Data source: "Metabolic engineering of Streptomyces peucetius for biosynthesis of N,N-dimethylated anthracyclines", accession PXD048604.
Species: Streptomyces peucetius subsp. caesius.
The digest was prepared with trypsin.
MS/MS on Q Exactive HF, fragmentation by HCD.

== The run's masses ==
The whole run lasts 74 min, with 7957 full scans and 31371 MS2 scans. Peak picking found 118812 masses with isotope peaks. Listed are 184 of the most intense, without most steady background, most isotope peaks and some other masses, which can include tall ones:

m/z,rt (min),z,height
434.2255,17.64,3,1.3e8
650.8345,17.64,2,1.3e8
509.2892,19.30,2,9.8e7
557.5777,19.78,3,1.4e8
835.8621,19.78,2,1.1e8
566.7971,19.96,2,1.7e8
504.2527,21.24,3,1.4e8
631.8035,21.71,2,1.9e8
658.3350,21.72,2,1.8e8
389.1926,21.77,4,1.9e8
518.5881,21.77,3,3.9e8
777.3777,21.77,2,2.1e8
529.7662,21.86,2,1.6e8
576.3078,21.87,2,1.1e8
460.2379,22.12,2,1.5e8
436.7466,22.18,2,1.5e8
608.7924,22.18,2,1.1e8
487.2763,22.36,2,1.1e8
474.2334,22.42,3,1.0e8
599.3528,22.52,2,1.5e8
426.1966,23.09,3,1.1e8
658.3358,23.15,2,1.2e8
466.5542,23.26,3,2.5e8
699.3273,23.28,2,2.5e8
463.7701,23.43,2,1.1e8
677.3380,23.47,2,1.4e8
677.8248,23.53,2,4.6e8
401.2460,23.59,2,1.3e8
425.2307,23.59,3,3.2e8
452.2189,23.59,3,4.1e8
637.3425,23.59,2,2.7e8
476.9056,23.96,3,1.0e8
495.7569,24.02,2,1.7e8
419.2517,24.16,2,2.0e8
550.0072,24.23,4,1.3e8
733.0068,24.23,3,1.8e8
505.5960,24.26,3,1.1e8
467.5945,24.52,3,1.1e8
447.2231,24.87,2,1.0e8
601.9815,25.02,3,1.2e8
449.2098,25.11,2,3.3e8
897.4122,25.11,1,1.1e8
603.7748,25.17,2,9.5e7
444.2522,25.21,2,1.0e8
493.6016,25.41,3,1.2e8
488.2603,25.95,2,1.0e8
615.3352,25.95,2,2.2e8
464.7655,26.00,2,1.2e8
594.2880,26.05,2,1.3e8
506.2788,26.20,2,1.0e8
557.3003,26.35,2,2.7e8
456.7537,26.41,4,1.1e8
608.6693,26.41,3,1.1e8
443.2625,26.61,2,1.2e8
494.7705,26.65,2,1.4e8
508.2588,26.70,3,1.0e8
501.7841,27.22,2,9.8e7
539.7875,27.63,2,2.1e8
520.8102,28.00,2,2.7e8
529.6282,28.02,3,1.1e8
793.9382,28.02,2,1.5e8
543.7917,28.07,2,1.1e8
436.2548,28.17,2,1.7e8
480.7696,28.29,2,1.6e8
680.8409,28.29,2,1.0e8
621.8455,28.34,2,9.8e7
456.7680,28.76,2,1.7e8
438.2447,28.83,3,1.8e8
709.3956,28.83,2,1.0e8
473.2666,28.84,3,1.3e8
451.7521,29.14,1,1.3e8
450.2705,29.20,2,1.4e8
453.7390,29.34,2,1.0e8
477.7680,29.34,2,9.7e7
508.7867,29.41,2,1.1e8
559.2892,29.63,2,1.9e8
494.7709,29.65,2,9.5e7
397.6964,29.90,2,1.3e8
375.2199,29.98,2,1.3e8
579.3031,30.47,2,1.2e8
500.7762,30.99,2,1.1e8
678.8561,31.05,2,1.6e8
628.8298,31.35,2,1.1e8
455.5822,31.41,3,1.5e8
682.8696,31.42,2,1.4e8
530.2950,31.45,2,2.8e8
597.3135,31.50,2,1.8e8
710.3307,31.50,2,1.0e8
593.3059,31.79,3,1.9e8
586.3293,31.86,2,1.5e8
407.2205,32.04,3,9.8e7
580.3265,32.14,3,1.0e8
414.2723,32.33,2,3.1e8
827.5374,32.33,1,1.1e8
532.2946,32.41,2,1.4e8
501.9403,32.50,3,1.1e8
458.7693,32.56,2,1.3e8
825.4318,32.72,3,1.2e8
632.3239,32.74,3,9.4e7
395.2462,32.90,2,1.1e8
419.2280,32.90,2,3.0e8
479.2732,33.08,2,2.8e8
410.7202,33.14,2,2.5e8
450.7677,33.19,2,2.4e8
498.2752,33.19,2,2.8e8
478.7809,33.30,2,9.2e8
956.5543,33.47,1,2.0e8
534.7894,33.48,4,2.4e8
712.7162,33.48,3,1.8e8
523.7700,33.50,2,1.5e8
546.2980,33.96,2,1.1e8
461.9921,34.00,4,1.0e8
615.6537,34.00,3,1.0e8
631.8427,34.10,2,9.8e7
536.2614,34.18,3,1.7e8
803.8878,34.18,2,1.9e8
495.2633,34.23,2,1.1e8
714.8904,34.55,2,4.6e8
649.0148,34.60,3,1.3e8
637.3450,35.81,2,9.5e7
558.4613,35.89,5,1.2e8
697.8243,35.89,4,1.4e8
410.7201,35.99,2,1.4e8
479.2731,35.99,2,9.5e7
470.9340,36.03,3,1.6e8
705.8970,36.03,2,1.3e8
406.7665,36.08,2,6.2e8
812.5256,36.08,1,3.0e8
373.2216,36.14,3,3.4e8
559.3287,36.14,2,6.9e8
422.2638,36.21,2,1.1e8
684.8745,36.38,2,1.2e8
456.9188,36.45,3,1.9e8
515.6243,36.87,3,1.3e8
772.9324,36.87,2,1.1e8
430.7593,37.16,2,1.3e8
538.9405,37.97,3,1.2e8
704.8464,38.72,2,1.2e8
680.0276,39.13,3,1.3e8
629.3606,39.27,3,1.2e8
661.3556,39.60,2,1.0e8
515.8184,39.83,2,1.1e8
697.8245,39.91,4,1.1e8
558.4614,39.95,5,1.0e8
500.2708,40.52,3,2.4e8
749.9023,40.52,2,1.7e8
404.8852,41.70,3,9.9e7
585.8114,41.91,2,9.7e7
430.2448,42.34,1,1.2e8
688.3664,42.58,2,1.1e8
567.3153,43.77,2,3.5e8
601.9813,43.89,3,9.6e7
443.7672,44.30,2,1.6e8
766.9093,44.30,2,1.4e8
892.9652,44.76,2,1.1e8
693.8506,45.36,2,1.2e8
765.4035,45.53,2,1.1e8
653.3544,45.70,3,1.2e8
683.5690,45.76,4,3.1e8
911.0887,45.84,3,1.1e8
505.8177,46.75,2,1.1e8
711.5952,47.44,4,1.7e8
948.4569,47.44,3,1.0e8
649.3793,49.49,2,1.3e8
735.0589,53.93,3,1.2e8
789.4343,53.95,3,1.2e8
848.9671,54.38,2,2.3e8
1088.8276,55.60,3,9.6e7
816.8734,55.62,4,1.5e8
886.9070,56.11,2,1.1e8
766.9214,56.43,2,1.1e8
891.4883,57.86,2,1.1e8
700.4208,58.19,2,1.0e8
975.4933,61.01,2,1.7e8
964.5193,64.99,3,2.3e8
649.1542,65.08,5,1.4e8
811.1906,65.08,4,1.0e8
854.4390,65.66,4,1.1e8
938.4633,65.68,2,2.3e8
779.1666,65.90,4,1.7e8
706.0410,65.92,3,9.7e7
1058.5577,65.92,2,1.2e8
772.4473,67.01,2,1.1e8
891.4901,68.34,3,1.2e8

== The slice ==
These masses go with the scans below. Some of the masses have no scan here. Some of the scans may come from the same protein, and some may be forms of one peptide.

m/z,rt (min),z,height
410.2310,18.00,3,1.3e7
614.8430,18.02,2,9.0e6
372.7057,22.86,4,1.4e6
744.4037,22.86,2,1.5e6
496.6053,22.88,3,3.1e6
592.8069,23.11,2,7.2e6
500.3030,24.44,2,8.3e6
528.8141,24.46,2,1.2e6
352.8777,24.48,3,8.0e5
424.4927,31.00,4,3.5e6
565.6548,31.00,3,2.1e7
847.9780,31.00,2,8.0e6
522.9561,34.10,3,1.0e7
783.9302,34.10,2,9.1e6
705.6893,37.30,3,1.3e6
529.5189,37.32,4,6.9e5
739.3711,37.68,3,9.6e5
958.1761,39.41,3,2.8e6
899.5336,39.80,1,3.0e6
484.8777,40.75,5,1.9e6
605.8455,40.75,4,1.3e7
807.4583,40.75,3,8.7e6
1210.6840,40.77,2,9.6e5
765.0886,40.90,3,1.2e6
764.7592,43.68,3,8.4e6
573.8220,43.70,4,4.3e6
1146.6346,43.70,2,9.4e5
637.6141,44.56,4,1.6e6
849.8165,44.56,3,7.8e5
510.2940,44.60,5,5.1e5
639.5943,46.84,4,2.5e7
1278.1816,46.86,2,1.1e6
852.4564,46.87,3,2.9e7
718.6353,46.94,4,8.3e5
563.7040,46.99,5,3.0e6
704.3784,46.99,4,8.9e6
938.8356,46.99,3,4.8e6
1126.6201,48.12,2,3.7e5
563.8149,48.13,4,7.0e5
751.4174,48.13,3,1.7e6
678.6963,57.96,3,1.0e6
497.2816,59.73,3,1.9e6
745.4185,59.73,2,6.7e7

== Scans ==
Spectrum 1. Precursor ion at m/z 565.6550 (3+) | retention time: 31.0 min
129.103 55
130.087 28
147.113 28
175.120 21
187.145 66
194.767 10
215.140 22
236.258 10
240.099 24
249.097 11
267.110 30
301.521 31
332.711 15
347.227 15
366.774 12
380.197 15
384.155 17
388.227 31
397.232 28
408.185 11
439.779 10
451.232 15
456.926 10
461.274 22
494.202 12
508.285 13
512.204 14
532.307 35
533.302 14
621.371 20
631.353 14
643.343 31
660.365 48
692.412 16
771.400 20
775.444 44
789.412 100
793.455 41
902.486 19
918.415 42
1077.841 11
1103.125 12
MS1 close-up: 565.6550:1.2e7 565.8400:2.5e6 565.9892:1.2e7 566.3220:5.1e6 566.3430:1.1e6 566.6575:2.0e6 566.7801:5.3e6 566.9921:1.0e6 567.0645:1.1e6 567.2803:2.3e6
Top hit: KIHEIATIEQANSIK, probability 99%
Matched peaks: [(147.113, "y1 +K"), (347.227, "y3 +SI"), (461.274, "y4 +N"), (532.307, "y5 +A"), (660.365, "y6 +Q"), (789.412, "y7 +E"), (902.486, "y8 +I"), (508.285, "b4"), (621.371, "b5 +I"), (692.412, "b6 +A"), (793.455, "b7 +T"), (397.232, "b7²⁺"), (129.103, "y1-H2O"), (130.087, "y1-NH3"), (643.343, "y6-NH3"), (771.400, "y7-H2O"), (775.444, "b7-H2O"), (388.227, "b7-H2O²⁺"), (187.145, "TI-CO internal"), (215.140, "TI internal"), (249.097, "HE-H2O internal"), (267.110, "HE internal"), (451.232, "HEIA internal")]

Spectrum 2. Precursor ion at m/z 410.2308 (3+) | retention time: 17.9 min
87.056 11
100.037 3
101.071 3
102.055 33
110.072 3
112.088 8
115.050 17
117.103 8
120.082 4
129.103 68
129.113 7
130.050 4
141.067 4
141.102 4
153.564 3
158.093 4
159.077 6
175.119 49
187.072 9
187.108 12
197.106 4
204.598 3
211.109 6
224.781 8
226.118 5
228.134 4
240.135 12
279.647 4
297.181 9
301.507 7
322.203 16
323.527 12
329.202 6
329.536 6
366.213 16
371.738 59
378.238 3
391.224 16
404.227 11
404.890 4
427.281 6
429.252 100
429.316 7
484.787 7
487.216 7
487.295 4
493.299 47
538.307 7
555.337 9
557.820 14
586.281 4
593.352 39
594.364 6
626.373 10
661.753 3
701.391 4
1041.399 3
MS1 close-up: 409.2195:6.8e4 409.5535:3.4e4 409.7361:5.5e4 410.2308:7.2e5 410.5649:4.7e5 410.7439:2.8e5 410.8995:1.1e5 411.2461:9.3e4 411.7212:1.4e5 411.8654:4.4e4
Top hit: GGEKDVAQIRR, probability 99%
Matched peaks: [(175.119, "y1 +R"), (322.203, "y5²⁺"), (371.738, "y6²⁺ +V"), (429.252, "y7²⁺ +D"), (493.299, "y8²⁺ +K"), (329.202, "y8³⁺"), (557.820, "y9²⁺ +E"), (391.224, "y10³⁺ +G"), (115.050, "b2 +GG"), (487.216, "b5 +EKD"), (586.281, "b6 +V"), (158.093, "y1-NH3"), (427.281, "y3-NH3"), (555.337, "y4-NH3"), (626.373, "y5-NH3"), (484.787, "y8-NH3²⁺"), (87.056, "a2"), (404.227, "precursor-H2O³⁺"), (159.077, "GE-CO internal"), (187.072, "GE internal"), (101.071, "immonium Q"), (102.055, "immonium E"), (112.088, "immonium R-NH3"), (129.113, "immonium R"), (329.536, "y8³⁺ M+1")]

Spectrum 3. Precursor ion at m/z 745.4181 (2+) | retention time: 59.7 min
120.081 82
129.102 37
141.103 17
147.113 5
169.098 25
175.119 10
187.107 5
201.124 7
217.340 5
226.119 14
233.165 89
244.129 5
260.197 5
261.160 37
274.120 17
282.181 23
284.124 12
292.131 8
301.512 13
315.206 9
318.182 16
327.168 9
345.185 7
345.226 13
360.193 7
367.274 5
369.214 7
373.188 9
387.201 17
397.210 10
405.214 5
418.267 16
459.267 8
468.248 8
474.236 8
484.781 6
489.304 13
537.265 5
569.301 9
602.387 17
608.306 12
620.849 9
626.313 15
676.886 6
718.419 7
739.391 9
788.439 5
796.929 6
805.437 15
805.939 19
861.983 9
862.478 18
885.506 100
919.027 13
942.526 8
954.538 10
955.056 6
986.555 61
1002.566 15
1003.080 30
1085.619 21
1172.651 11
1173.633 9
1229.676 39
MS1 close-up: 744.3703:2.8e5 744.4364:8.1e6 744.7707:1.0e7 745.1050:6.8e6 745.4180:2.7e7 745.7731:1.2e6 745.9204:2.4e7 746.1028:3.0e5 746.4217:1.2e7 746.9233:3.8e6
Top hit: LFGSVTPADIASAIK, probability 99%
Matched peaks: [(147.113, "y1 +K"), (260.197, "y2 +I"), (418.267, "y4 +SA"), (489.304, "y5 +A"), (602.387, "y6 +I"), (885.506, "y9 +PAD"), (986.555, "y10 +T"), (1085.619, "y11 +V"), (1172.651, "y12 +S"), (1229.676, "y13 +G"), (261.160, "b2 +LF"), (318.182, "b3 +G"), (405.214, "b4 +S"), (129.102, "y1-H2O"), (387.201, "b4-H2O"), (233.165, "a2"), (141.103, "PA-CO internal"), (169.098, "PA internal"), (187.107, "SV internal"), (201.124, "VT internal"), (226.119, "GSV-H2O internal"), (244.129, "GSV internal"), (274.120, "FGS-H2O internal"), (284.124, "PAD internal"), (292.131, "FGS internal"), (369.214, "VTPA internal"), (397.210, "PADI internal"), (468.248, "PADIA internal"), (120.081, "immonium F")]

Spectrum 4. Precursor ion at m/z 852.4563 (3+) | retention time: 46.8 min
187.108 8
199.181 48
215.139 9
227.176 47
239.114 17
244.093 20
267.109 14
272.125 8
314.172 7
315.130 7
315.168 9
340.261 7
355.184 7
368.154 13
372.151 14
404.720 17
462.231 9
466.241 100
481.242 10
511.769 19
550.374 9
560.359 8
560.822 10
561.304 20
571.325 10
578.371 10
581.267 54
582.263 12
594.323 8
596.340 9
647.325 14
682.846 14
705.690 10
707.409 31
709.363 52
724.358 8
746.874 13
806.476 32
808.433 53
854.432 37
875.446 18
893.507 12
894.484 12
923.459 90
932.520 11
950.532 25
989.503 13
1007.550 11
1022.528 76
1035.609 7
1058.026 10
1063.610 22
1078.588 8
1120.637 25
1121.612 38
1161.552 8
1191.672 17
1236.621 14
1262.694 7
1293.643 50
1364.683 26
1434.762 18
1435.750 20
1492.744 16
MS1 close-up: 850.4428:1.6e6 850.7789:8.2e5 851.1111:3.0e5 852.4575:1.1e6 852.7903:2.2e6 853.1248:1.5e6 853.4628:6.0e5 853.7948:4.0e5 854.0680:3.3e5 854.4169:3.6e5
Top hit: IILTHEVSGLGAAGDVVDVKDGYAR, probability 99%
Matched peaks: [(466.241, "y4"), (581.267, "y5 +D"), (709.363, "y6 +K"), (355.184, "y6²⁺"), (808.433, "y7 +V"), (404.720, "y7²⁺"), (923.459, "y8 +D"), (462.231, "y8²⁺"), (1022.528, "y9 +V"), (511.769, "y9²⁺"), (561.304, "y10²⁺ +V"), (1236.621, "y11 +D"), (1293.643, "y12 +G"), (647.325, "y12²⁺"), (1364.683, "y13 +A"), (682.846, "y13²⁺"), (1492.744, "y15 +GA"), (746.874, "y15²⁺"), (875.446, "y18²⁺ +SGL"), (989.503, "y20²⁺ +EV"), (1058.026, "y21²⁺ +H"), (227.176, "b2 +II"), (340.261, "b3 +L"), (578.371, "b5 +TH"), (707.409, "b6 +E"), (806.476, "b7 +V"), (893.507, "b8 +S"), (950.532, "b9 +G"), (1063.610, "b10 +L"), (1120.637, "b11 +G"), (560.822, "b11²⁺"), (1191.672, "b12 +A"), (596.340, "b12²⁺"), (1434.762, "b15 +AGD"), (560.359, "b5-H2O"), (932.520, "b9-H2O"), (199.181, "a2"), (550.374, "a5"), (187.108, "VS internal"), (215.139, "LT internal"), (239.114, "TH internal"), (244.093, "AGD internal"), (267.109, "HE internal"), (272.125, "GDV internal"), (314.172, "DVV internal"), (315.130, "AAGD internal"), (315.168, "SGLG internal"), (368.154, "THE internal"), (481.242, "LTHE internal")]

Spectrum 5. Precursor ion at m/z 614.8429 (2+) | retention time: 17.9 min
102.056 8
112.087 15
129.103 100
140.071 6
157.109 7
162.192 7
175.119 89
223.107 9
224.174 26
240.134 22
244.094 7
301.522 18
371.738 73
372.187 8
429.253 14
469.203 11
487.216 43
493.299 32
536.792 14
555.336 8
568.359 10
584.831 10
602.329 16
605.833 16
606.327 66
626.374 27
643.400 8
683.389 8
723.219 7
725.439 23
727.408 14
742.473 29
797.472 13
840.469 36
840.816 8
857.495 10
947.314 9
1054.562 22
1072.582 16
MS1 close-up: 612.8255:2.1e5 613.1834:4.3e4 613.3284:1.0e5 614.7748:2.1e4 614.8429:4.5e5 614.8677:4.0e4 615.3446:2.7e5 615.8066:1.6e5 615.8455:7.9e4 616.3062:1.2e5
The same neutral mass as scan 2, at another charge and at about the same time. Recurring here: that scan's b5, y1, y6²⁺, y7²⁺ and y8²⁺.
Top hit: GGEKDVAQIRR, probability 99%
Matched peaks: [(175.119, "y1 +R"), (643.400, "y5"), (742.473, "y6 +V"), (371.738, "y6²⁺"), (857.495, "y7 +D"), (429.253, "y7²⁺"), (493.299, "y8²⁺ +K"), (244.094, "b3 +GGE"), (372.187, "b4 +K"), (487.216, "b5 +D"), (1054.562, "b10"), (157.109, "y1-H2O"), (555.336, "y4-NH3"), (626.374, "y5-NH3"), (725.439, "y6-NH3"), (840.469, "y7-NH3"), (469.203, "b5-H2O"), (605.833, "precursor-H2O²⁺"), (606.327, "precursor-NH3²⁺"), (102.056, "immonium E"), (112.087, "immonium R-NH3")]

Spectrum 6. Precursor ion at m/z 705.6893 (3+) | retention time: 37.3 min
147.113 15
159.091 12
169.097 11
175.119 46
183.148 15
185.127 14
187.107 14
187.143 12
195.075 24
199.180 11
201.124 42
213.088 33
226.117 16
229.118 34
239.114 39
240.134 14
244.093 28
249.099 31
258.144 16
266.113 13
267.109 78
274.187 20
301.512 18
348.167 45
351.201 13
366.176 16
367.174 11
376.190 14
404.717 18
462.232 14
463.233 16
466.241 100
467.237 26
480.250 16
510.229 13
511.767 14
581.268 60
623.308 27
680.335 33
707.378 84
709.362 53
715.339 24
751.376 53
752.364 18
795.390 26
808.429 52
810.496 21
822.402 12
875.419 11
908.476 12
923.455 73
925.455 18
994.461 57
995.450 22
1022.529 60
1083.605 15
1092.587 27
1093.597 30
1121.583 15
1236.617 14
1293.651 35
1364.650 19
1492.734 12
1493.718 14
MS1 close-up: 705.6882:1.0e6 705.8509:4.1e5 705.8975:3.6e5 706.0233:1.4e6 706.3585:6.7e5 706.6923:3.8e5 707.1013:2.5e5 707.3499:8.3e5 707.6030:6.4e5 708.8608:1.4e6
Relative to scan 4, this peptide measures about 440.30 Da lighter. Shared peaks include that scan's y7²⁺, y8, y8²⁺, y9, y9²⁺, y11, y12 and y15. Moved by the same mass: scan 4's b6 to 267.109 (b2 here), b7 to 366.176 (b3 here), b9 to 510.229 (b5 here), b10 to 623.308 (b6 here), b11 to 680.335 (b7 here).
Top hit: HEVSGLGAAGDVVDVKDGYAR, probability 99%
Matched peaks: [(175.119, "y1 +R"), (466.241, "y4 +GYA"), (581.268, "y5 +D"), (709.362, "y6 +K"), (808.429, "y7 +V"), (404.717, "y7²⁺"), (923.455, "y8 +D"), (462.232, "y8²⁺"), (1022.529, "y9 +V"), (511.767, "y9²⁺"), (1121.583, "y10 +V"), (1236.617, "y11 +D"), (1293.651, "y12 +G"), (1492.734, "y15 +GAA"), (267.109, "b2 +HE"), (366.176, "b3 +V"), (510.229, "b5 +SG"), (623.308, "b6 +L"), (680.335, "b7 +G"), (751.376, "b8 +A"), (376.190, "b8²⁺"), (822.402, "b9 +A"), (994.461, "b11 +GD"), (249.099, "b2-H2O"), (348.167, "b3-H2O"), (239.114, "a2"), (169.097, "VS-H2O internal"), (187.107, "VS internal"), (201.124, "EV-CO internal"), (229.118, "EV internal"), (240.134, "SGL-H2O internal"), (244.093, "AGD internal"), (258.144, "SGL internal")]

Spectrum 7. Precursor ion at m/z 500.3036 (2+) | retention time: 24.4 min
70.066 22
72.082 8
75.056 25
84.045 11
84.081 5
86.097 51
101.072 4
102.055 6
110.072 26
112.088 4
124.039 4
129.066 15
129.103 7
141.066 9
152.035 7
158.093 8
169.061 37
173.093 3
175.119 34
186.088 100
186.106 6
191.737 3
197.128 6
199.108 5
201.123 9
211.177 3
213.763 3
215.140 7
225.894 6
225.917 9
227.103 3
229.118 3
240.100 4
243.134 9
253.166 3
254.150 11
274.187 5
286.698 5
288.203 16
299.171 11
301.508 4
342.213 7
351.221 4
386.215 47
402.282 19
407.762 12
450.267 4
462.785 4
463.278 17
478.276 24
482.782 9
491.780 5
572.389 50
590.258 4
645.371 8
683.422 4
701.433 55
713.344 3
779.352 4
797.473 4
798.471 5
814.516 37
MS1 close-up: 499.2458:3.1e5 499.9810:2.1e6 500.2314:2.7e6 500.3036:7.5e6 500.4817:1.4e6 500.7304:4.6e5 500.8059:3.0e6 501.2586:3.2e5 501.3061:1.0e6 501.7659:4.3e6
Top hit: GQLEAVKVR, probability 99%
Matched peaks: [(175.119, "y1 +R"), (274.187, "y2 +V"), (402.282, "y3 +K"), (572.389, "y5 +AV"), (286.698, "y5²⁺"), (701.433, "y6 +E"), (351.221, "y6²⁺"), (814.516, "y7 +L"), (407.762, "y7²⁺"), (186.088, "b2 +GQ"), (299.171, "b3 +L"), (683.422, "y6-H2O"), (342.213, "y6-H2O²⁺"), (462.785, "y8-H2O²⁺"), (463.278, "y8-NH3²⁺"), (169.061, "b2-NH3"), (158.093, "a2"), (215.140, "LE-CO internal"), (243.134, "LE internal"), (72.082, "immonium V"), (84.045, "immonium E-H2O"), (84.081, "immonium K-NH3"), (86.097, "immonium L/I"), (101.072, "immonium Q"), (102.055, "immonium E"), (112.088, "immonium R-NH3")]

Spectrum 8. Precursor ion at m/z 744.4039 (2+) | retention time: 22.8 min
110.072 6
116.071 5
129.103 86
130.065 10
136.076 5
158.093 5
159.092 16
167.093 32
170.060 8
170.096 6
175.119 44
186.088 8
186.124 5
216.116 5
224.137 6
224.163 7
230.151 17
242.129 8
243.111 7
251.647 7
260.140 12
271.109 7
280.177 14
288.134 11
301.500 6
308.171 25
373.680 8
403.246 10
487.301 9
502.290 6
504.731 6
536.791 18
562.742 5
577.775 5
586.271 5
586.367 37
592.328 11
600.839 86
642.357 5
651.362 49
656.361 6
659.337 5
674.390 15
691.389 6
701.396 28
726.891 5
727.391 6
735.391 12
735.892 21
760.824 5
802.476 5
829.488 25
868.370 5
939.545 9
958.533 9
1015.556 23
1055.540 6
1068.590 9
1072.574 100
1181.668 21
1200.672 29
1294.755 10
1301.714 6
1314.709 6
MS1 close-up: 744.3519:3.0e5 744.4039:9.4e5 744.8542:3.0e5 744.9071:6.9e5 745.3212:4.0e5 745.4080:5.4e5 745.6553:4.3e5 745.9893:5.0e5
Top hit: WTKGGEKDVAQIR, probability 99%
Matched peaks: [(175.119, "y1 +R"), (487.301, "y4 +AQI"), (586.367, "y5 +V"), (701.396, "y6 +D"), (829.488, "y7 +K"), (958.533, "y8 +E"), (1015.556, "y9 +G"), (1072.574, "y10 +G"), (536.791, "y10²⁺"), (1200.672, "y11 +K"), (600.839, "y11²⁺"), (1301.714, "y12 +T"), (651.362, "y12²⁺"), (288.134, "b2 +WT"), (158.093, "y1-NH3"), (1055.540, "y10-NH3"), (592.328, "y11-NH3²⁺"), (642.357, "y12-H2O²⁺"), (260.140, "a2"), (735.391, "precursor-H2O²⁺"), (735.892, "precursor-NH3²⁺"), (186.124, "KG internal"), (230.151, "TK internal"), (159.092, "immonium W")]

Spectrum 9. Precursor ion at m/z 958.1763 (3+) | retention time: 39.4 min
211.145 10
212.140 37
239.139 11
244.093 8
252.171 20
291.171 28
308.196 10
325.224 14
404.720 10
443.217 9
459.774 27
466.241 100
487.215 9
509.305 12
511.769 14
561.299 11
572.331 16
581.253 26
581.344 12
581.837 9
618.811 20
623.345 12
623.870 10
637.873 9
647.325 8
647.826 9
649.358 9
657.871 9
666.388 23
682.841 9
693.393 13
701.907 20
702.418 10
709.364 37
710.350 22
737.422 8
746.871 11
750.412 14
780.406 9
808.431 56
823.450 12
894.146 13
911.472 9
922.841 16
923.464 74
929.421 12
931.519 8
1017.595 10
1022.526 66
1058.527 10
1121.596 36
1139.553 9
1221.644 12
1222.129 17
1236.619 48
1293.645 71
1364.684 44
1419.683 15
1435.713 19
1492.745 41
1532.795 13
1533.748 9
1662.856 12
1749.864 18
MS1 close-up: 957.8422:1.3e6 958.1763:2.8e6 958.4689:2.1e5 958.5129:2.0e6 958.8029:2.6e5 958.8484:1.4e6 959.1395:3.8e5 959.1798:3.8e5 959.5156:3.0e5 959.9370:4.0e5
Against scan 4, this peptide measures about 317.16 Da heavier. Shared peaks include scan 4's y10²⁺, y11, y12, y12²⁺, y13, y13²⁺, y15 and y15²⁺.
Top hit: [Acetyl]-M[Oxidation]KIILTHEVSGLGAAGDVVDVKDGYAR, probability 80% / M[Oxidation]K[Acetyl]IILTHEVSGLGAAGDVVDVKDGYAR, probability 10%
Matched peaks (best match): [(466.241, "y4"), (709.364, "y6 +KD"), (808.431, "y7 +V"), (404.720, "y7²⁺"), (923.464, "y8 +D"), (1022.526, "y9 +V"), (511.769, "y9²⁺"), (1121.596, "y10 +V"), (561.299, "y10²⁺"), (1236.619, "y11 +D"), (618.811, "y11²⁺"), (1293.645, "y12 +G"), (647.325, "y12²⁺"), (1364.684, "y13 +A"), (682.841, "y13²⁺"), (1435.713, "y14 +A"), (1492.745, "y15 +G"), (746.871, "y15²⁺"), (1662.856, "y17 +GL"), (1749.864, "y18 +S"), (1221.644, "y24²⁺"), (244.093, "AGD internal"), (647.826, "y12²⁺ M+1")]

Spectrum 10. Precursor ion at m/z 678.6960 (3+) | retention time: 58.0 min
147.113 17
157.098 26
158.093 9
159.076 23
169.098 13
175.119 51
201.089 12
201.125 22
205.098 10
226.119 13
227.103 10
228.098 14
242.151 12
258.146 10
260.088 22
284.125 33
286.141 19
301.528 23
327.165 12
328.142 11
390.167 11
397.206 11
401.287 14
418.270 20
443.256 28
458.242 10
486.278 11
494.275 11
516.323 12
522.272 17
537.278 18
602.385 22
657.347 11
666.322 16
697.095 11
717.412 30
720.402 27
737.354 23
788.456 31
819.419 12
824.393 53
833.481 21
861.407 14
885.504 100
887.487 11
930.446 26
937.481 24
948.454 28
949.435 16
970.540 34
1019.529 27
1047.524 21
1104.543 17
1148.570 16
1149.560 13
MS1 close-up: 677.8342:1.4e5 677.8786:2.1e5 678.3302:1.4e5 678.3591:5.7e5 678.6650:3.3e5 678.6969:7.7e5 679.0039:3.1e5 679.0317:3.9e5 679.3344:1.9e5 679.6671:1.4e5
Top hit: SGDAGRLFGSVTPADIASAIK picked at isotope +1, probability 99%
Matched peaks: [(147.113, "y1 +K"), (418.270, "y4 +SAI"), (602.385, "y6 +IA"), (717.412, "y7 +D"), (788.456, "y8 +A"), (885.504, "y9 +P"), (443.256, "y9²⁺"), (887.487, "y18²⁺"), (260.088, "b3 +SGD"), (861.407, "b9"), (948.454, "b10 +S"), (1047.524, "b11 +V"), (1148.570, "b12 +T"), (201.125, "y4-NH3²⁺"), (930.446, "b10-H2O"), (1019.529, "a11"), (284.125, "PAD internal"), (397.206, "PADI internal")]

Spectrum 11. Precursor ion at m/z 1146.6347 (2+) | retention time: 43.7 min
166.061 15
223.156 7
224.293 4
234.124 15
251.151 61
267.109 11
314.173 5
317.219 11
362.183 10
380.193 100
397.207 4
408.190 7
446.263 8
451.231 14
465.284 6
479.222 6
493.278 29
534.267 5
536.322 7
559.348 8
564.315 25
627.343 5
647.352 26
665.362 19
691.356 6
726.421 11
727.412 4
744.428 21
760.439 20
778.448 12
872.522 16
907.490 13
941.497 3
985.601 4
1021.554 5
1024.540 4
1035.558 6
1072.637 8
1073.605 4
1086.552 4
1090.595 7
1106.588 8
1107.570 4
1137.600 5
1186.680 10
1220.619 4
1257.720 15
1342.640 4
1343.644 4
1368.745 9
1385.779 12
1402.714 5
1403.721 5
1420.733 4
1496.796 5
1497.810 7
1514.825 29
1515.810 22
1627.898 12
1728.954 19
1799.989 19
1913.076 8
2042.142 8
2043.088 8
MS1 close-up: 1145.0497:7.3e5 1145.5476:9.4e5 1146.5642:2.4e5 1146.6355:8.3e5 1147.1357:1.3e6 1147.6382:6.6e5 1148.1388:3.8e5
Top hit: IHEIATIEQANSIKGQLEAVK, probability 99%
Matched peaks: [(317.219, "y3 +AVK"), (446.263, "y4 +E"), (559.348, "y5 +L"), (744.428, "y7 +GQ"), (872.522, "y8 +K"), (985.601, "y9 +I"), (1072.637, "y10 +S"), (1186.680, "y11 +N"), (1257.720, "y12 +A"), (1385.779, "y13 +Q"), (1514.825, "y14 +E"), (1627.898, "y15 +I"), (1728.954, "y16 +T"), (1799.989, "y17 +A"), (1913.076, "y18 +I"), (1021.554, "y19²⁺ +E"), (251.151, "b2 +IH"), (380.193, "b3 +E"), (493.278, "b4 +I"), (564.315, "b5 +A"), (665.362, "b6 +T"), (778.448, "b7 +I"), (907.490, "b8 +E"), (1035.558, "b9 +Q"), (1106.588, "b10 +A"), (1220.619, "b11 +N"), (1420.733, "b13 +SI"), (726.421, "y7-H2O"), (1368.745, "y13-NH3"), (362.183, "b3-H2O"), (647.352, "b6-H2O"), (760.439, "b7-H2O"), (1403.721, "b13-NH3"), (223.156, "a2"), (465.284, "a4"), (536.322, "a5"), (267.109, "HE internal"), (314.173, "EIA internal"), (451.231, "HEIA internal")]

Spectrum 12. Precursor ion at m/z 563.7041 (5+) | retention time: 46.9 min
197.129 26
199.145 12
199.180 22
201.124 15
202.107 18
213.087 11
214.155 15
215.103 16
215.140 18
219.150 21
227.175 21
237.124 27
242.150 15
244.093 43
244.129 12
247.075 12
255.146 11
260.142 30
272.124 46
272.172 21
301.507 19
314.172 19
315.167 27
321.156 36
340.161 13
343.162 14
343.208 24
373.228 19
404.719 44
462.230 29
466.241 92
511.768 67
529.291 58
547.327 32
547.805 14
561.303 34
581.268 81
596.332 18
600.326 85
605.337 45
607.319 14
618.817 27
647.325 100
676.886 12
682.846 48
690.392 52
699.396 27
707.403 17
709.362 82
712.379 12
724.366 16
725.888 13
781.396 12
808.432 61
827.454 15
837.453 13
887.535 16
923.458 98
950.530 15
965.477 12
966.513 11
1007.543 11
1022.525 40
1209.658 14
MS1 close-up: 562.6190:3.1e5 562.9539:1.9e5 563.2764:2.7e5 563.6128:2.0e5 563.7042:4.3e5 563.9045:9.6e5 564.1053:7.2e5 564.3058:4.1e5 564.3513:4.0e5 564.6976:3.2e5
Relative to scan 4, this peptide measures about 259.14 Da heavier. Shared peaks include scan 4's y7²⁺, y8, y8²⁺, y9, y9²⁺, y10²⁺, y12²⁺ and y13²⁺. Shifted by that mass, divided by the ion's charge: that scan's b9 to 1209.658 (b11 here), b11²⁺ to 690.392 (b13²⁺ here).
Top hit: MKIILTHEVSGLGAAGDVVDVKDGYAR, probability 99%
Matched peaks: [(466.241, "y4"), (581.268, "y5 +D"), (709.362, "y6 +K"), (237.124, "y6³⁺"), (808.432, "y7 +V"), (404.719, "y7²⁺"), (923.458, "y8 +D"), (462.230, "y8²⁺"), (1022.525, "y9 +V"), (511.768, "y9²⁺"), (561.303, "y10²⁺ +V"), (618.817, "y11²⁺ +D"), (647.325, "y12²⁺ +G"), (682.846, "y13²⁺ +A"), (260.142, "b2 +MK"), (373.228, "b3 +I"), (1209.658, "b11"), (605.337, "b11²⁺"), (690.392, "b13²⁺ +LG"), (596.332, "b11-H2O²⁺"), (197.129, "LT-H2O internal"), (199.145, "VV internal"), (199.180, "II-CO internal"), (215.103, "DV internal"), (215.140, "LT internal"), (227.175, "II internal"), (242.150, "LGA internal"), (244.093, "AGD internal"), (244.129, "KD internal"), (272.124, "GDV internal"), (314.172, "DVV internal"), (315.167, "SGLG internal"), (343.162, "AGDV internal")]

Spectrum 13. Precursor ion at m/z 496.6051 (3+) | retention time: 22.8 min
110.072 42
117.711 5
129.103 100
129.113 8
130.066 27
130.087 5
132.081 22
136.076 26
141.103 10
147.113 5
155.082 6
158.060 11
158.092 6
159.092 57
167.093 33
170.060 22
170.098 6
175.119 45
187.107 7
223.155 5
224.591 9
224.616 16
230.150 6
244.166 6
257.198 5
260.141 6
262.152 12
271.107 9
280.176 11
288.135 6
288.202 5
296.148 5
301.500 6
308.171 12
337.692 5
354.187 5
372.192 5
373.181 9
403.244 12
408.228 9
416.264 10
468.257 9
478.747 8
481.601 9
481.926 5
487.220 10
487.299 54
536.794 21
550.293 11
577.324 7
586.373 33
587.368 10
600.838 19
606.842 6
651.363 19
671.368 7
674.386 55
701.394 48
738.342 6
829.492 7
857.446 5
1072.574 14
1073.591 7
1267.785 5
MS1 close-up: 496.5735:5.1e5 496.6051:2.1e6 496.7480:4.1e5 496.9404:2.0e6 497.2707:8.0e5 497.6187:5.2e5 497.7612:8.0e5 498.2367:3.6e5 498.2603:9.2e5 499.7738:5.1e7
The same neutral mass as scan 8, in a different charge state and at about the same time. The peaks in common include that scan's y4, y5, y6, y7, y10, y10²⁺, y11²⁺ and y12²⁺.
Top hit: WTKGGEKDVAQIR, probability 99%
Matched peaks: [(175.119, "y1 +R"), (288.202, "y2 +I"), (416.264, "y3 +Q"), (487.299, "y4 +A"), (586.373, "y5 +V"), (701.394, "y6 +D"), (829.492, "y7 +K"), (1072.574, "y10 +GGE"), (536.794, "y10²⁺"), (600.838, "y11²⁺ +K"), (651.363, "y12²⁺ +T"), (288.135, "b2 +WT"), (158.092, "y1-NH3"), (260.141, "a2"), (129.113, "immonium R"), (159.092, "immonium W")]

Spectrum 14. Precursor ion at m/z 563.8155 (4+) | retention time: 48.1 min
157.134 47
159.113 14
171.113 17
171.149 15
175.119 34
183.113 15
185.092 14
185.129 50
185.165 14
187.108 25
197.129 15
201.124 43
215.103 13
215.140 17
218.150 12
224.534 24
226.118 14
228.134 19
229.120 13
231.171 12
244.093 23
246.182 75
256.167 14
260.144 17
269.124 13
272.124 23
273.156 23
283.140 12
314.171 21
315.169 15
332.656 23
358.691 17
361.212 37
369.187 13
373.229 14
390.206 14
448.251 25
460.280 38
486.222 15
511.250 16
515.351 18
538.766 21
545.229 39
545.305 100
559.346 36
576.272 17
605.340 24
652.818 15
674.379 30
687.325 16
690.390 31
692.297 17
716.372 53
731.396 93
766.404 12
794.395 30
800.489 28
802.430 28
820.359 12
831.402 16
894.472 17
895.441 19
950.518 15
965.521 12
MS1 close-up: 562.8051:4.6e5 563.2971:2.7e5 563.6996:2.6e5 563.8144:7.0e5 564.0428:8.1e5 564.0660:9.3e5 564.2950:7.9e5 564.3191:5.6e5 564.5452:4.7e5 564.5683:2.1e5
Against scan 12, this peptide measures about 562.25 Da lighter. Shared peaks include scan 12's b2, b3, b11²⁺ and b13²⁺. Shifted by that mass: scan 12's y7 to 246.182 (y2 here), y8 to 361.212 (y3 here), y9 to 460.280 (y4 here).
Top hit: MKIILTHEVSGLGAAGDVVDVK, probability 99%
Matched peaks: [(246.182, "y2 +VK"), (361.212, "y3 +D"), (460.280, "y4 +V"), (559.346, "y5 +V"), (674.379, "y6 +D"), (731.396, "y7 +G"), (802.430, "y8 +A"), (260.144, "b2 +MK"), (373.229, "b3 +I"), (605.340, "b11²⁺"), (690.390, "b13²⁺ +LG"), (228.134, "GLG internal"), (244.093, "AGD internal"), (272.124, "GDV internal"), (314.171, "DVV internal"), (315.169, "SGLG internal")]

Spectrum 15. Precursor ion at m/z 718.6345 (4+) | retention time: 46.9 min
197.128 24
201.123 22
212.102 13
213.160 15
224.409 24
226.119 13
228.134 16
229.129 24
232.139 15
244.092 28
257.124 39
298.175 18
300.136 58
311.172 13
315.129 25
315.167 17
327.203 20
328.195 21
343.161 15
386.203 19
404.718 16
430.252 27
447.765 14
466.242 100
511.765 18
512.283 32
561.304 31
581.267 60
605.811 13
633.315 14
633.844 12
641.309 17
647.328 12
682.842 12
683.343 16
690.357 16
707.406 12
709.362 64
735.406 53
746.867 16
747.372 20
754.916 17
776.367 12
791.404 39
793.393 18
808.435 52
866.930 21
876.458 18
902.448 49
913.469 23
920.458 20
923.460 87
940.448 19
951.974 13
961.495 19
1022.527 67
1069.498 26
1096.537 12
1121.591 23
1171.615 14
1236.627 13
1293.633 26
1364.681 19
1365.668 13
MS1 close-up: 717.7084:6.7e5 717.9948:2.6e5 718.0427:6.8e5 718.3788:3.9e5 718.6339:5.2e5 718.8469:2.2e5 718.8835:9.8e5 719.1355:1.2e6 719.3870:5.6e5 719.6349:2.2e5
Top hit: [Carbamidomethyl]-MKIILTHEVSGLGAAGDVVDVKDGYAR, probability 40% / MK[Carbamidomethyl]IILTHEVSGLGAAGDVVDVKDGYAR, probability 15% / M[Carbamidomethyl]KIILTHEVSGLGAAGDVVDVKDGYAR, probability 10% / none of these, probability 35%
Matched peaks (best match): [(466.242, "y4"), (581.267, "y5 +D"), (709.362, "y6 +K"), (808.435, "y7 +V"), (404.718, "y7²⁺"), (923.460, "y8 +D"), (1022.527, "y9 +V"), (511.765, "y9²⁺"), (1121.591, "y10 +V"), (561.304, "y10²⁺"), (1236.627, "y11 +D"), (1293.633, "y12 +G"), (647.328, "y12²⁺"), (1364.681, "y13 +A"), (682.842, "y13²⁺"), (746.867, "y15²⁺ +GA"), (430.252, "b3 +[Carbamidomethyl]-MKI"), (447.765, "b7²⁺"), (512.283, "b8²⁺ +E"), (633.844, "b11²⁺ +VSG"), (229.129, "y2-NH3"), (791.404, "y7-NH3"), (866.930, "y18-NH3²⁺"), (300.136, "b2-NH3"), (228.134, "GLG internal"), (244.092, "AGD internal"), (257.124, "GAAG internal"), (315.129, "AAGD internal"), (315.167, "SGLG internal"), (343.161, "AGDV internal"), (683.343, "y13²⁺ M+1"), (747.372, "y15²⁺ M+1")]

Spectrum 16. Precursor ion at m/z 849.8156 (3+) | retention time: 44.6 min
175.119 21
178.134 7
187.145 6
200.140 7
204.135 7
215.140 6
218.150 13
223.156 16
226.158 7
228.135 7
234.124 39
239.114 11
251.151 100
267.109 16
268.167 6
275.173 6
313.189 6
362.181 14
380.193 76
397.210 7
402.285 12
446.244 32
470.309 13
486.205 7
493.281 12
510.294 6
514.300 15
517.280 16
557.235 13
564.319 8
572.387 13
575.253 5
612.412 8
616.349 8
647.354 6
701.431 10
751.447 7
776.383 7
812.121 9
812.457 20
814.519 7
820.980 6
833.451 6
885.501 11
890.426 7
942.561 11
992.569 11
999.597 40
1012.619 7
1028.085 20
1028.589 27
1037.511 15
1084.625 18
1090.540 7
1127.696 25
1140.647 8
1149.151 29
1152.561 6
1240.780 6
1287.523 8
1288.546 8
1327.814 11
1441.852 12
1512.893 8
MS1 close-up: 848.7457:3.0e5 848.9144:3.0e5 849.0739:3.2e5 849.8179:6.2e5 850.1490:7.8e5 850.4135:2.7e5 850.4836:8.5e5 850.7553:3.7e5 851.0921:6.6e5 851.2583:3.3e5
Compared with scan 11, this peptide measures about 255.17 Da heavier. Shared peaks include that scan's b2, b3, b4 and b5. Moved by the same mass: that scan's y3 to 572.387 (y5 here), y4 to 701.431 (y6 here), y5 to 814.519 (y7 here), y7 to 999.597 (y9 here), y8 to 1127.696 (y10 here).
Top hit: IHEIATIEQANSIKGQLEAVKVR, probability 99%
Matched peaks: [(175.119, "y1 +R"), (402.285, "y3 +KV"), (572.387, "y5 +AV"), (701.431, "y6 +E"), (814.519, "y7 +L"), (999.597, "y9 +GQ"), (1127.696, "y10 +K"), (1240.780, "y11 +I"), (1327.814, "y12 +S"), (1441.852, "y13 +N"), (1512.893, "y14 +A"), (820.980, "y15²⁺ +Q"), (885.501, "y16²⁺ +E"), (992.569, "y18²⁺ +TI"), (1028.085, "y19²⁺ +A"), (1084.625, "y20²⁺ +I"), (1149.151, "y21²⁺ +E"), (812.121, "y22³⁺ +H"), (251.151, "b2 +IH"), (380.193, "b3 +E"), (493.281, "b4 +I"), (564.319, "b5 +A"), (812.457, "y15-NH3²⁺"), (1140.647, "y21-NH3²⁺"), (362.181, "b3-H2O"), (647.354, "b6-H2O"), (223.156, "a2"), (187.145, "TI-CO internal"), (215.140, "TI internal"), (239.114, "HE-CO internal"), (267.109, "HE internal"), (1028.589, "y19²⁺ M+1")]

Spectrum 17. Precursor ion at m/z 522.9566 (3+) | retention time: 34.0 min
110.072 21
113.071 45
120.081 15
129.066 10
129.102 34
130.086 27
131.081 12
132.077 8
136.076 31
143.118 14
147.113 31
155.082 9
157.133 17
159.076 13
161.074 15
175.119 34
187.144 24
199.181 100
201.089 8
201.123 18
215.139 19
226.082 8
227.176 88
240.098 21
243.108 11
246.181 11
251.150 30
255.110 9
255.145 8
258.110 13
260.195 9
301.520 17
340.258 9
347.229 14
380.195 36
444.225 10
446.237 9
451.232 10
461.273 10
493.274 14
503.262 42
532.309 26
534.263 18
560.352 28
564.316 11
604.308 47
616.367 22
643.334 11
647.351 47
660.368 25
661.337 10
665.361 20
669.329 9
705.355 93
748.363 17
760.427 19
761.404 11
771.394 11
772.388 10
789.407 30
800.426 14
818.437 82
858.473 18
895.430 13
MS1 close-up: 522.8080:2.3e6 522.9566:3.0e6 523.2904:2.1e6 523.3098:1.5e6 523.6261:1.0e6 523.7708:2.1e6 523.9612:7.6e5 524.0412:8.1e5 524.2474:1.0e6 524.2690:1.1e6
Relative to scan 1, the neutral mass is about 128.10 Da lighter. Shared peaks include scan 1's y1, y3, y4, y5, y6 and y7. Moved by the same mass: that scan's b4 to 380.195 (b3 here), b5 to 493.274 (b4 here), b6 to 564.316 (b5 here), b7 to 665.361 (b6 here).
Top hit: IHEIATIEQANSIK, probability 99%
Matched peaks: [(147.113, "y1 +K"), (260.195, "y2 +I"), (347.229, "y3 +S"), (461.273, "y4 +N"), (532.309, "y5 +A"), (660.368, "y6 +Q"), (789.407, "y7 +E"), (251.150, "b2 +IH"), (380.195, "b3 +E"), (493.274, "b4 +I"), (564.316, "b5 +A"), (665.361, "b6 +T"), (129.102, "y1-H2O"), (130.086, "y1-NH3"), (643.334, "y6-NH3"), (771.394, "y7-H2O"), (772.388, "y7-NH3"), (647.351, "b6-H2O"), (760.427, "b7-H2O"), (451.232, "HEIA internal"), (110.072, "immonium H")]

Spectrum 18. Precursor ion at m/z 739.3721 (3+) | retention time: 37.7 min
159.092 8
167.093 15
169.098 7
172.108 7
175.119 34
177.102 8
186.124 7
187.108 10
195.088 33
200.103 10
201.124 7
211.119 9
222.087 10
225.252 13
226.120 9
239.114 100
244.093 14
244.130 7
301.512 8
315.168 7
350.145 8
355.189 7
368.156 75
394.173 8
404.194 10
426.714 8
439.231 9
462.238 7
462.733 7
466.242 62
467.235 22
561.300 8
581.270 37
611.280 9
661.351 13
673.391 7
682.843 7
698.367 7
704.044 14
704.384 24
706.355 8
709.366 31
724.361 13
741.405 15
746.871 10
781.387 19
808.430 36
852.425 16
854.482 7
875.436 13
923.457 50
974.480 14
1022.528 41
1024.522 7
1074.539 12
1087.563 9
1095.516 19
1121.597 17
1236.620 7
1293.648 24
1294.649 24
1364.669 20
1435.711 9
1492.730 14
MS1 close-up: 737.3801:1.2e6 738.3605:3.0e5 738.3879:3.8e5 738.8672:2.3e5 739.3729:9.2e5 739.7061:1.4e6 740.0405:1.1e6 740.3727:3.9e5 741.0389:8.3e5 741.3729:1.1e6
Compared with scan 6, the neutral mass is about 101.05 Da heavier. Shared peaks include that scan's y4, y5, y6, y7, y9, y10, y11 and y15. Moved by the same mass: that scan's b2 to 368.156 (b3 here), b5 to 611.280 (b6 here), b6 to 724.361 (b7 here), b7 to 781.387 (b8 here), b8 to 852.425 (b9 here).
Top hit: THEVSGLGAAGDVVDVKDGYAR, probability 99%
Matched peaks: [(175.119, "y1 +R"), (466.242, "y4 +GYA"), (581.270, "y5 +D"), (709.366, "y6 +K"), (355.189, "y6²⁺"), (808.430, "y7 +V"), (1022.528, "y9 +VD"), (1121.597, "y10 +V"), (561.300, "y10²⁺"), (1236.620, "y11 +D"), (1364.669, "y13 +AG"), (682.843, "y13²⁺"), (1435.711, "y14 +A"), (1492.730, "y15 +G"), (746.871, "y15²⁺"), (875.436, "y18²⁺ +SGL"), (239.114, "b2 +TH"), (368.156, "b3 +E"), (611.280, "b6 +VSG"), (724.361, "b7 +L"), (781.387, "b8 +G"), (852.425, "b9 +A"), (426.714, "b9²⁺"), (923.457, "b10 +A"), (462.238, "b10²⁺"), (1095.516, "b12 +GD"), (1293.648, "b14 +VV"), (350.145, "b3-H2O"), (706.355, "b7-H2O"), (211.119, "a2"), (169.098, "VS-H2O internal"), (187.108, "VS internal"), (200.103, "GAA internal"), (244.093, "AGD internal"), (244.130, "KD internal"), (315.168, "SGLG internal"), (1294.649, "b14 M+1")]

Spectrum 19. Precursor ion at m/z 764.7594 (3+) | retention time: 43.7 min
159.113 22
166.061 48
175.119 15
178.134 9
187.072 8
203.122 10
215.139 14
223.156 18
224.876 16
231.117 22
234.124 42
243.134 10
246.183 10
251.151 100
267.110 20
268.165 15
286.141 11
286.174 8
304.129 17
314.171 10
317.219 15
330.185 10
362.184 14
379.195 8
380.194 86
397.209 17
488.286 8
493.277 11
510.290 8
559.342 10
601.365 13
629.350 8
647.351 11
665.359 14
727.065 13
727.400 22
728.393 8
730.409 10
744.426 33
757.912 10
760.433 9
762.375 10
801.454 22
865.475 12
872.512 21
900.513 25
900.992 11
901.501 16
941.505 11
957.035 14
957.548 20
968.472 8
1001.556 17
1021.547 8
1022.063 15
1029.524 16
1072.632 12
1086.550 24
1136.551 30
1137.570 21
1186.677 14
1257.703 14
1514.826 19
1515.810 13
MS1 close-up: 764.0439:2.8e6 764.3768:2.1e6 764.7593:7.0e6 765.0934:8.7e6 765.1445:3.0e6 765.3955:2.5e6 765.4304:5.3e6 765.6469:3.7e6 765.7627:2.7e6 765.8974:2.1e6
Same neutral mass as scan 11, in a different charge state and at about the same time. Shared peaks include that scan's y5, y7, y8, y10, y11, y12, y14 and y19²⁺.
Top hit: IHEIATIEQANSIKGQLEAVK, probability 99%
Matched peaks: [(246.183, "y2 +VK"), (317.219, "y3 +A"), (159.113, "y3²⁺"), (559.342, "y5 +LE"), (744.426, "y7 +GQ"), (872.512, "y8 +K"), (1072.632, "y10 +SI"), (1186.677, "y11 +N"), (1257.703, "y12 +A"), (629.350, "y12²⁺"), (1514.826, "y14 +EQ"), (757.912, "y14²⁺"), (900.513, "y17²⁺ +ATI"), (957.035, "y18²⁺ +I"), (1021.547, "y19²⁺ +E"), (727.065, "y20³⁺ +H"), (251.151, "b2 +IH"), (380.194, "b3 +E"), (493.277, "b4 +I"), (665.359, "b6 +AT"), (727.400, "y7-NH3"), (362.184, "b3-H2O"), (647.351, "b6-H2O"), (760.433, "b7-H2O"), (223.156, "a2"), (215.139, "TI internal"), (243.134, "EI internal"), (267.110, "HE internal"), (268.165, "IAT-H2O internal"), (286.174, "IAT internal"), (314.171, "EIA internal")]
Likely also present: SVKGEVISSTFDRPAEDHTTVAELAIER/4 at m/z 765.14, with y1 175.119, y4 488.286, y5 601.365, y6 730.409, y9 1001.556

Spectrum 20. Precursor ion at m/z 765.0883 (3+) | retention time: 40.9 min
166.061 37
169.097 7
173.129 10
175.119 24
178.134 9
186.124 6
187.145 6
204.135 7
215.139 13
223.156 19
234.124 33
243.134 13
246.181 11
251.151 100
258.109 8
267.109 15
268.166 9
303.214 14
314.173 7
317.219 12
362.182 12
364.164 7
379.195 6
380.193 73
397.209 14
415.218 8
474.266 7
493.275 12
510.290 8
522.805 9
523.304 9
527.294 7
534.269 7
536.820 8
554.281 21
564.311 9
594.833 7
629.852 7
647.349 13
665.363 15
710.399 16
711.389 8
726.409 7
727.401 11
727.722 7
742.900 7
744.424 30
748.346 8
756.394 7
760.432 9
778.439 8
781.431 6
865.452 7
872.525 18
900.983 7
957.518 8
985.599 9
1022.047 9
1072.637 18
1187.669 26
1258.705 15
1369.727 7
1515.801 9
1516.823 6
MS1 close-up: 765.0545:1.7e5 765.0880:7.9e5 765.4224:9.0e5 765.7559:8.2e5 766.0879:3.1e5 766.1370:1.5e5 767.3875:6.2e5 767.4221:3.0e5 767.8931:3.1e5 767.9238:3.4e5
Against scan 19, this peptide measures about 0.99 Da heavier. Recurring here: scan 19's b3, b4, b6, y2, y3, y7, y8 and y10. Moved by the same mass, divided by the ion's charge: that scan's y11 to 1187.669, y12 to 1258.705, y12²⁺ to 629.852, y14 to 1515.801, y18²⁺ to 957.518.
Top hit: IHEIATIEQAN[Deamidated]SIKGQLEAVK, probability 99%
Matched peaks: [(246.181, "y2 +VK"), (317.219, "y3 +A"), (744.424, "y7"), (872.525, "y8 +K"), (985.599, "y9 +I"), (1072.637, "y10 +S"), (536.820, "y10²⁺"), (1187.669, "y11 +N[Deamidated]"), (1258.705, "y12 +A"), (629.852, "y12²⁺"), (1515.801, "y14 +EQ"), (900.983, "y17²⁺ +ATI"), (957.518, "y18²⁺ +I"), (1022.047, "y19²⁺ +E"), (251.151, "b2 +IH"), (380.193, "b3 +E"), (493.275, "b4 +I"), (564.311, "b5 +A"), (665.363, "b6 +T"), (778.439, "b7 +I"), (726.409, "y7-H2O"), (727.401, "y7-NH3"), (1369.727, "y13-NH3"), (362.182, "b3-H2O"), (647.349, "b6-H2O"), (760.432, "b7-H2O"), (223.156, "a2"), (186.124, "KG internal"), (187.145, "TI-CO internal"), (215.139, "TI internal"), (243.134, "EI internal"), (258.109, "EQ internal"), (267.109, "HE internal"), (314.173, "EIA internal"), (415.218, "EIAT internal")]

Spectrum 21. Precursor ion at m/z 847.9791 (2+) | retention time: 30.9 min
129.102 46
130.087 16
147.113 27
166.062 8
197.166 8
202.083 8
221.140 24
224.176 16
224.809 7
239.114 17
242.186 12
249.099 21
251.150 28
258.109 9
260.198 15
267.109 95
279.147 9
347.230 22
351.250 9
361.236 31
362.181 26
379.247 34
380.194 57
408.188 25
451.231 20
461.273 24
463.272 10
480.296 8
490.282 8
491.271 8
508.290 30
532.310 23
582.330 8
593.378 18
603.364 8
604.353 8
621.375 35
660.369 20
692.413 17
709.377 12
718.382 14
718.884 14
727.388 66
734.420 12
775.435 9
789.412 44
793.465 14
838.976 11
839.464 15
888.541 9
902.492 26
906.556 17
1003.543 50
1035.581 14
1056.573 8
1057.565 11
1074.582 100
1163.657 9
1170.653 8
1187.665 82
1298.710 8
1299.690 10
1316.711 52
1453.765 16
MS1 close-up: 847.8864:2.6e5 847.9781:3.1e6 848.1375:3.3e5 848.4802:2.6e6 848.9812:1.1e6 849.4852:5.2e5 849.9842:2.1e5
Same neutral mass as scan 1, at another charge and at about the same time. The peaks in common include that scan's b7, y1, y3, y4, y5, y6, y7 and y8.
Top hit: KIHEIATIEQANSIK, probability 99%
Matched peaks: [(147.113, "y1 +K"), (260.198, "y2 +I"), (347.230, "y3 +S"), (461.273, "y4 +N"), (532.310, "y5 +A"), (660.369, "y6 +Q"), (789.412, "y7 +E"), (902.492, "y8 +I"), (1003.543, "y9 +T"), (1074.582, "y10 +A"), (1187.665, "y11 +I"), (1316.711, "y12 +E"), (1453.765, "y13 +H"), (727.388, "y13²⁺"), (242.186, "b2 +KI"), (379.247, "b3 +H"), (508.290, "b4 +E"), (621.375, "b5 +I"), (692.413, "b6 +A"), (793.465, "b7 +T"), (1035.581, "b9 +IE"), (1163.657, "b10 +Q"), (582.330, "b10²⁺"), (718.382, "b13²⁺ +ANS"), (129.102, "y1-H2O"), (130.087, "y1-NH3"), (1056.573, "y10-H2O"), (1057.565, "y10-NH3"), (1170.653, "y11-NH3"), (1298.710, "y12-H2O"), (1299.690, "y12-NH3"), (718.884, "y13-NH3²⁺"), (224.176, "b2-H2O"), (361.236, "b3-H2O"), (490.282, "b4-H2O"), (603.364, "b5-H2O"), (604.353, "b5-NH3"), (888.541, "b8-H2O"), (709.377, "b13-H2O²⁺"), (351.250, "a3"), (480.296, "a4"), (593.378, "a5"), (838.976, "precursor-H2O²⁺"), (839.464, "precursor-NH3²⁺"), (202.083, "NS internal"), (239.114, "HE-CO internal"), (249.099, "HE-H2O internal"), (251.150, "IH internal"), (258.109, "EQ internal"), (267.109, "HE internal"), (362.181, "IHE-H2O internal"), (380.194, "IHE internal"), (451.231, "HEIA internal")]

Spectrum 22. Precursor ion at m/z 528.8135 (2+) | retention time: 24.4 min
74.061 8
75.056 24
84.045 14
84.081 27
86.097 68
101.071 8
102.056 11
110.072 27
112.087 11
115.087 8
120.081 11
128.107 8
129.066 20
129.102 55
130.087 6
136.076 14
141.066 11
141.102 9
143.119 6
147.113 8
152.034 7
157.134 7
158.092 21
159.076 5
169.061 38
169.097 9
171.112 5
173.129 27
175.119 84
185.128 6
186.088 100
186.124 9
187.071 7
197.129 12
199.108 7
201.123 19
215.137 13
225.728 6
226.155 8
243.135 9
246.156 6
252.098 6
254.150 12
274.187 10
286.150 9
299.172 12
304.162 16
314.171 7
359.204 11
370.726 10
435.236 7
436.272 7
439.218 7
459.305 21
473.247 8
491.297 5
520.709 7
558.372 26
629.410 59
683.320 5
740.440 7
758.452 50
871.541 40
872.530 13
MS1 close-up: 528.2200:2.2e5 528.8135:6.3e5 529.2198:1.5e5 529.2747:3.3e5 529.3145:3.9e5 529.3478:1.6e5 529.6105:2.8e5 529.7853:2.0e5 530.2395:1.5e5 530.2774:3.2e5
Compared with scan 7, this peptide measures about 57.02 Da heavier. Shared peaks include scan 7's b2, b3, y1 and y2. Shifted by that mass, divided by the ion's charge: scan 7's y3 to 459.305, y5 to 629.410, y6 to 758.452, y7 to 871.541, y7²⁺ to 436.272.
Top hit: GQLEAVK[Carbamidomethyl]VR, probability 90%
Matched peaks: [(175.119, "y1 +R"), (274.187, "y2 +V"), (459.305, "y3 +K[Carbamidomethyl]"), (558.372, "y4 +V"), (629.410, "y5 +A"), (758.452, "y6 +E"), (871.541, "y7 +L"), (436.272, "y7²⁺"), (186.088, "b2 +GQ"), (299.172, "b3 +L"), (740.440, "y6-H2O"), (370.726, "y6-H2O²⁺"), (491.297, "y8-H2O²⁺"), (169.061, "b2-NH3"), (158.092, "a2"), (143.119, "AV-CO internal"), (171.112, "AV internal"), (215.137, "LE-CO internal"), (243.135, "LE internal"), (314.171, "LEA internal"), (84.045, "immonium E-H2O"), (86.097, "immonium L/I"), (101.071, "immonium Q"), (102.056, "immonium E"), (112.087, "immonium R-NH3")]

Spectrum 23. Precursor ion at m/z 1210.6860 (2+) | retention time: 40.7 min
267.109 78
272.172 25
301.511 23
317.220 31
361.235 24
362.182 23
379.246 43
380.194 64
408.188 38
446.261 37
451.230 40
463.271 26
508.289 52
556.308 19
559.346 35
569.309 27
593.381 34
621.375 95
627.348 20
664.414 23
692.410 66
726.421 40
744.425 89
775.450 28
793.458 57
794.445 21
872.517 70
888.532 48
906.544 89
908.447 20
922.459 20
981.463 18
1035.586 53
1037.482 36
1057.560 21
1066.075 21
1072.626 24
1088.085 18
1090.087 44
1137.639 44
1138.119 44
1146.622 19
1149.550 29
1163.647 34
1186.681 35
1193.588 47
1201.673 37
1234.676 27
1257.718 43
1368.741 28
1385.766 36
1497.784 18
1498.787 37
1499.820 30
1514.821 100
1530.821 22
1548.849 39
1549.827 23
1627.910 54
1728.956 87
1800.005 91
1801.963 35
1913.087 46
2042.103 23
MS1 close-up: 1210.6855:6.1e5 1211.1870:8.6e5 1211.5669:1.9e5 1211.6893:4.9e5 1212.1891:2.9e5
Against scan 19, the neutral mass is about 128.10 Da heavier. Recurring here: that scan's y3, y5, y7, y8, y10, y11, y12 and y14. Shifted by that mass: that scan's b2 to 379.246 (b3 here), b3 to 508.289 (b4 here), b4 to 621.375 (b5 here), b6 to 793.458 (b7 here).
Top hit: KIHEIATIEQANSIKGQLEAVK, probability 99%
Matched peaks: [(317.220, "y3 +AVK"), (446.261, "y4 +E"), (559.346, "y5 +L"), (744.425, "y7 +GQ"), (872.517, "y8 +K"), (1072.626, "y10 +SI"), (1186.681, "y11 +N"), (1257.718, "y12 +A"), (1385.766, "y13 +Q"), (1514.821, "y14 +E"), (1627.910, "y15 +I"), (1728.956, "y16 +T"), (1800.005, "y17 +A"), (1913.087, "y18 +I"), (2042.103, "y19 +E"), (1090.087, "y20²⁺ +H"), (1146.622, "y21²⁺ +I"), (379.246, "b3 +KIH"), (508.289, "b4 +E"), (621.375, "b5 +I"), (692.410, "b6 +A"), (793.458, "b7 +T"), (906.544, "b8 +I"), (1035.586, "b9 +E"), (1163.647, "b10 +Q"), (1234.676, "b11 +A"), (1548.849, "b14 +NSI"), (1088.085, "b20²⁺"), (1137.639, "b21²⁺ +V"), (726.421, "y7-H2O"), (1368.741, "y13-NH3"), (1497.784, "y14-NH3"), (1138.119, "y21-NH3²⁺"), (361.235, "b3-H2O"), (775.450, "b7-H2O"), (888.532, "b8-H2O"), (1530.821, "b14-H2O"), (593.381, "a5"), (664.414, "a6"), (1201.673, "precursor-H2O²⁺"), (267.109, "HE internal"), (362.182, "IHE-H2O internal"), (380.194, "IHE internal"), (451.230, "HEIA internal")]

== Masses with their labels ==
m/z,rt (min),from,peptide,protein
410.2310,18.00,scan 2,GGEKDVAQIRR,rplI
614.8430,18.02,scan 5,GGEKDVAQIRR,rplI
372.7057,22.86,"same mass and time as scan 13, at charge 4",WTKGGEKDVAQIR,rplI
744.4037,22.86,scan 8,WTKGGEKDVAQIR,rplI
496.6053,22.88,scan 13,WTKGGEKDVAQIR,rplI
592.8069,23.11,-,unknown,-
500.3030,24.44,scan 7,GQLEAVKVR,rplI
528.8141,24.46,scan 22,GQLEAVK[Carbamidomethyl]VR,rplI
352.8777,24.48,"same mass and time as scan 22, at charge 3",GQLEAVK[Carbamidomethyl]VR,rplI
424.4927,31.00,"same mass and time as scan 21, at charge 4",KIHEIATIEQANSIK,rplI
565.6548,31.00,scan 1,KIHEIATIEQANSIK,rplI
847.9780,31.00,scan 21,KIHEIATIEQANSIK,rplI
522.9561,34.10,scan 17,IHEIATIEQANSIK,rplI
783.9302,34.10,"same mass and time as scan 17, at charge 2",IHEIATIEQANSIK,rplI
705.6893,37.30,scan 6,HEVSGLGAAGDVVDVKDGYAR,rplI
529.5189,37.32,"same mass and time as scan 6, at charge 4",HEVSGLGAAGDVVDVKDGYAR,rplI
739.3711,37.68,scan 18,THEVSGLGAAGDVVDVKDGYAR,rplI
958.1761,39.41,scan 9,[Acetyl]-M[Oxidation]KIILTHEVSGLGAAGDVVDVKDGYAR (site uncertain),rplI
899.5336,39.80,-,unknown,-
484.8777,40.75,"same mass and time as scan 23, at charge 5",KIHEIATIEQANSIKGQLEAVK,rplI
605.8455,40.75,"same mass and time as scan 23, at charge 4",KIHEIATIEQANSIKGQLEAVK,rplI
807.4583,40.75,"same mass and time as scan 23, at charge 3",KIHEIATIEQANSIKGQLEAVK,rplI
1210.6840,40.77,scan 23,KIHEIATIEQANSIKGQLEAVK,rplI
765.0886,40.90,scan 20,IHEIATIEQAN[Deamidated]SIKGQLEAVK,rplI
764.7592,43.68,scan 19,IHEIATIEQANSIKGQLEAVK,rplI
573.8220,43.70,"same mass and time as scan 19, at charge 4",IHEIATIEQANSIKGQLEAVK,rplI
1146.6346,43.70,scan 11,IHEIATIEQANSIKGQLEAVK,rplI
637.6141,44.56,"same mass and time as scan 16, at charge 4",IHEIATIEQANSIKGQLEAVKVR,rplI
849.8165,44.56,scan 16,IHEIATIEQANSIKGQLEAVKVR,rplI
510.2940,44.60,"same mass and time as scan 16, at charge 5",IHEIATIEQANSIKGQLEAVKVR,rplI
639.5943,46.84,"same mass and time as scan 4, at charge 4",IILTHEVSGLGAAGDVVDVKDGYAR,rplI
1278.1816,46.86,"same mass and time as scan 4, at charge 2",IILTHEVSGLGAAGDVVDVKDGYAR,rplI
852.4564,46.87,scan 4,IILTHEVSGLGAAGDVVDVKDGYAR,rplI
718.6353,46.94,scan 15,[Carbamidomethyl]-MKIILTHEVSGLGAAGDVVDVKDGYAR (only a guess),"rplI, if the peptide is right"
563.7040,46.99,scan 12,MKIILTHEVSGLGAAGDVVDVKDGYAR,rplI
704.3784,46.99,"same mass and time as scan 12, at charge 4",MKIILTHEVSGLGAAGDVVDVKDGYAR,rplI
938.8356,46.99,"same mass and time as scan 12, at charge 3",MKIILTHEVSGLGAAGDVVDVKDGYAR,rplI
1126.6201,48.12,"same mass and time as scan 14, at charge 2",MKIILTHEVSGLGAAGDVVDVK,rplI
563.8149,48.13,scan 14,MKIILTHEVSGLGAAGDVVDVK,rplI
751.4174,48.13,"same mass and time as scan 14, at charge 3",MKIILTHEVSGLGAAGDVVDVK,rplI
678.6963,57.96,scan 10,SGDAGRLFGSVTPADIASAIK picked at isotope +1,rplI
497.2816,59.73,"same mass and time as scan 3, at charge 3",LFGSVTPADIASAIK,rplI
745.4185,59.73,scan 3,LFGSVTPADIASAIK,rplI

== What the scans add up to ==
- Scans 1, 2, 3, 4, 5, 6, 7, 8, 9, 10, 11, 12, 13, 14, 16, 17, 18, 19, 20, 21, 22 and 23: 15 peptides of Large ribosomal subunit protein bL9 (rplI, A0ABY6IBA9). These scans cover residues 1-27, 39-52, 55-78 and 83-103 of its 148 residues. Scan 15 may belong here too.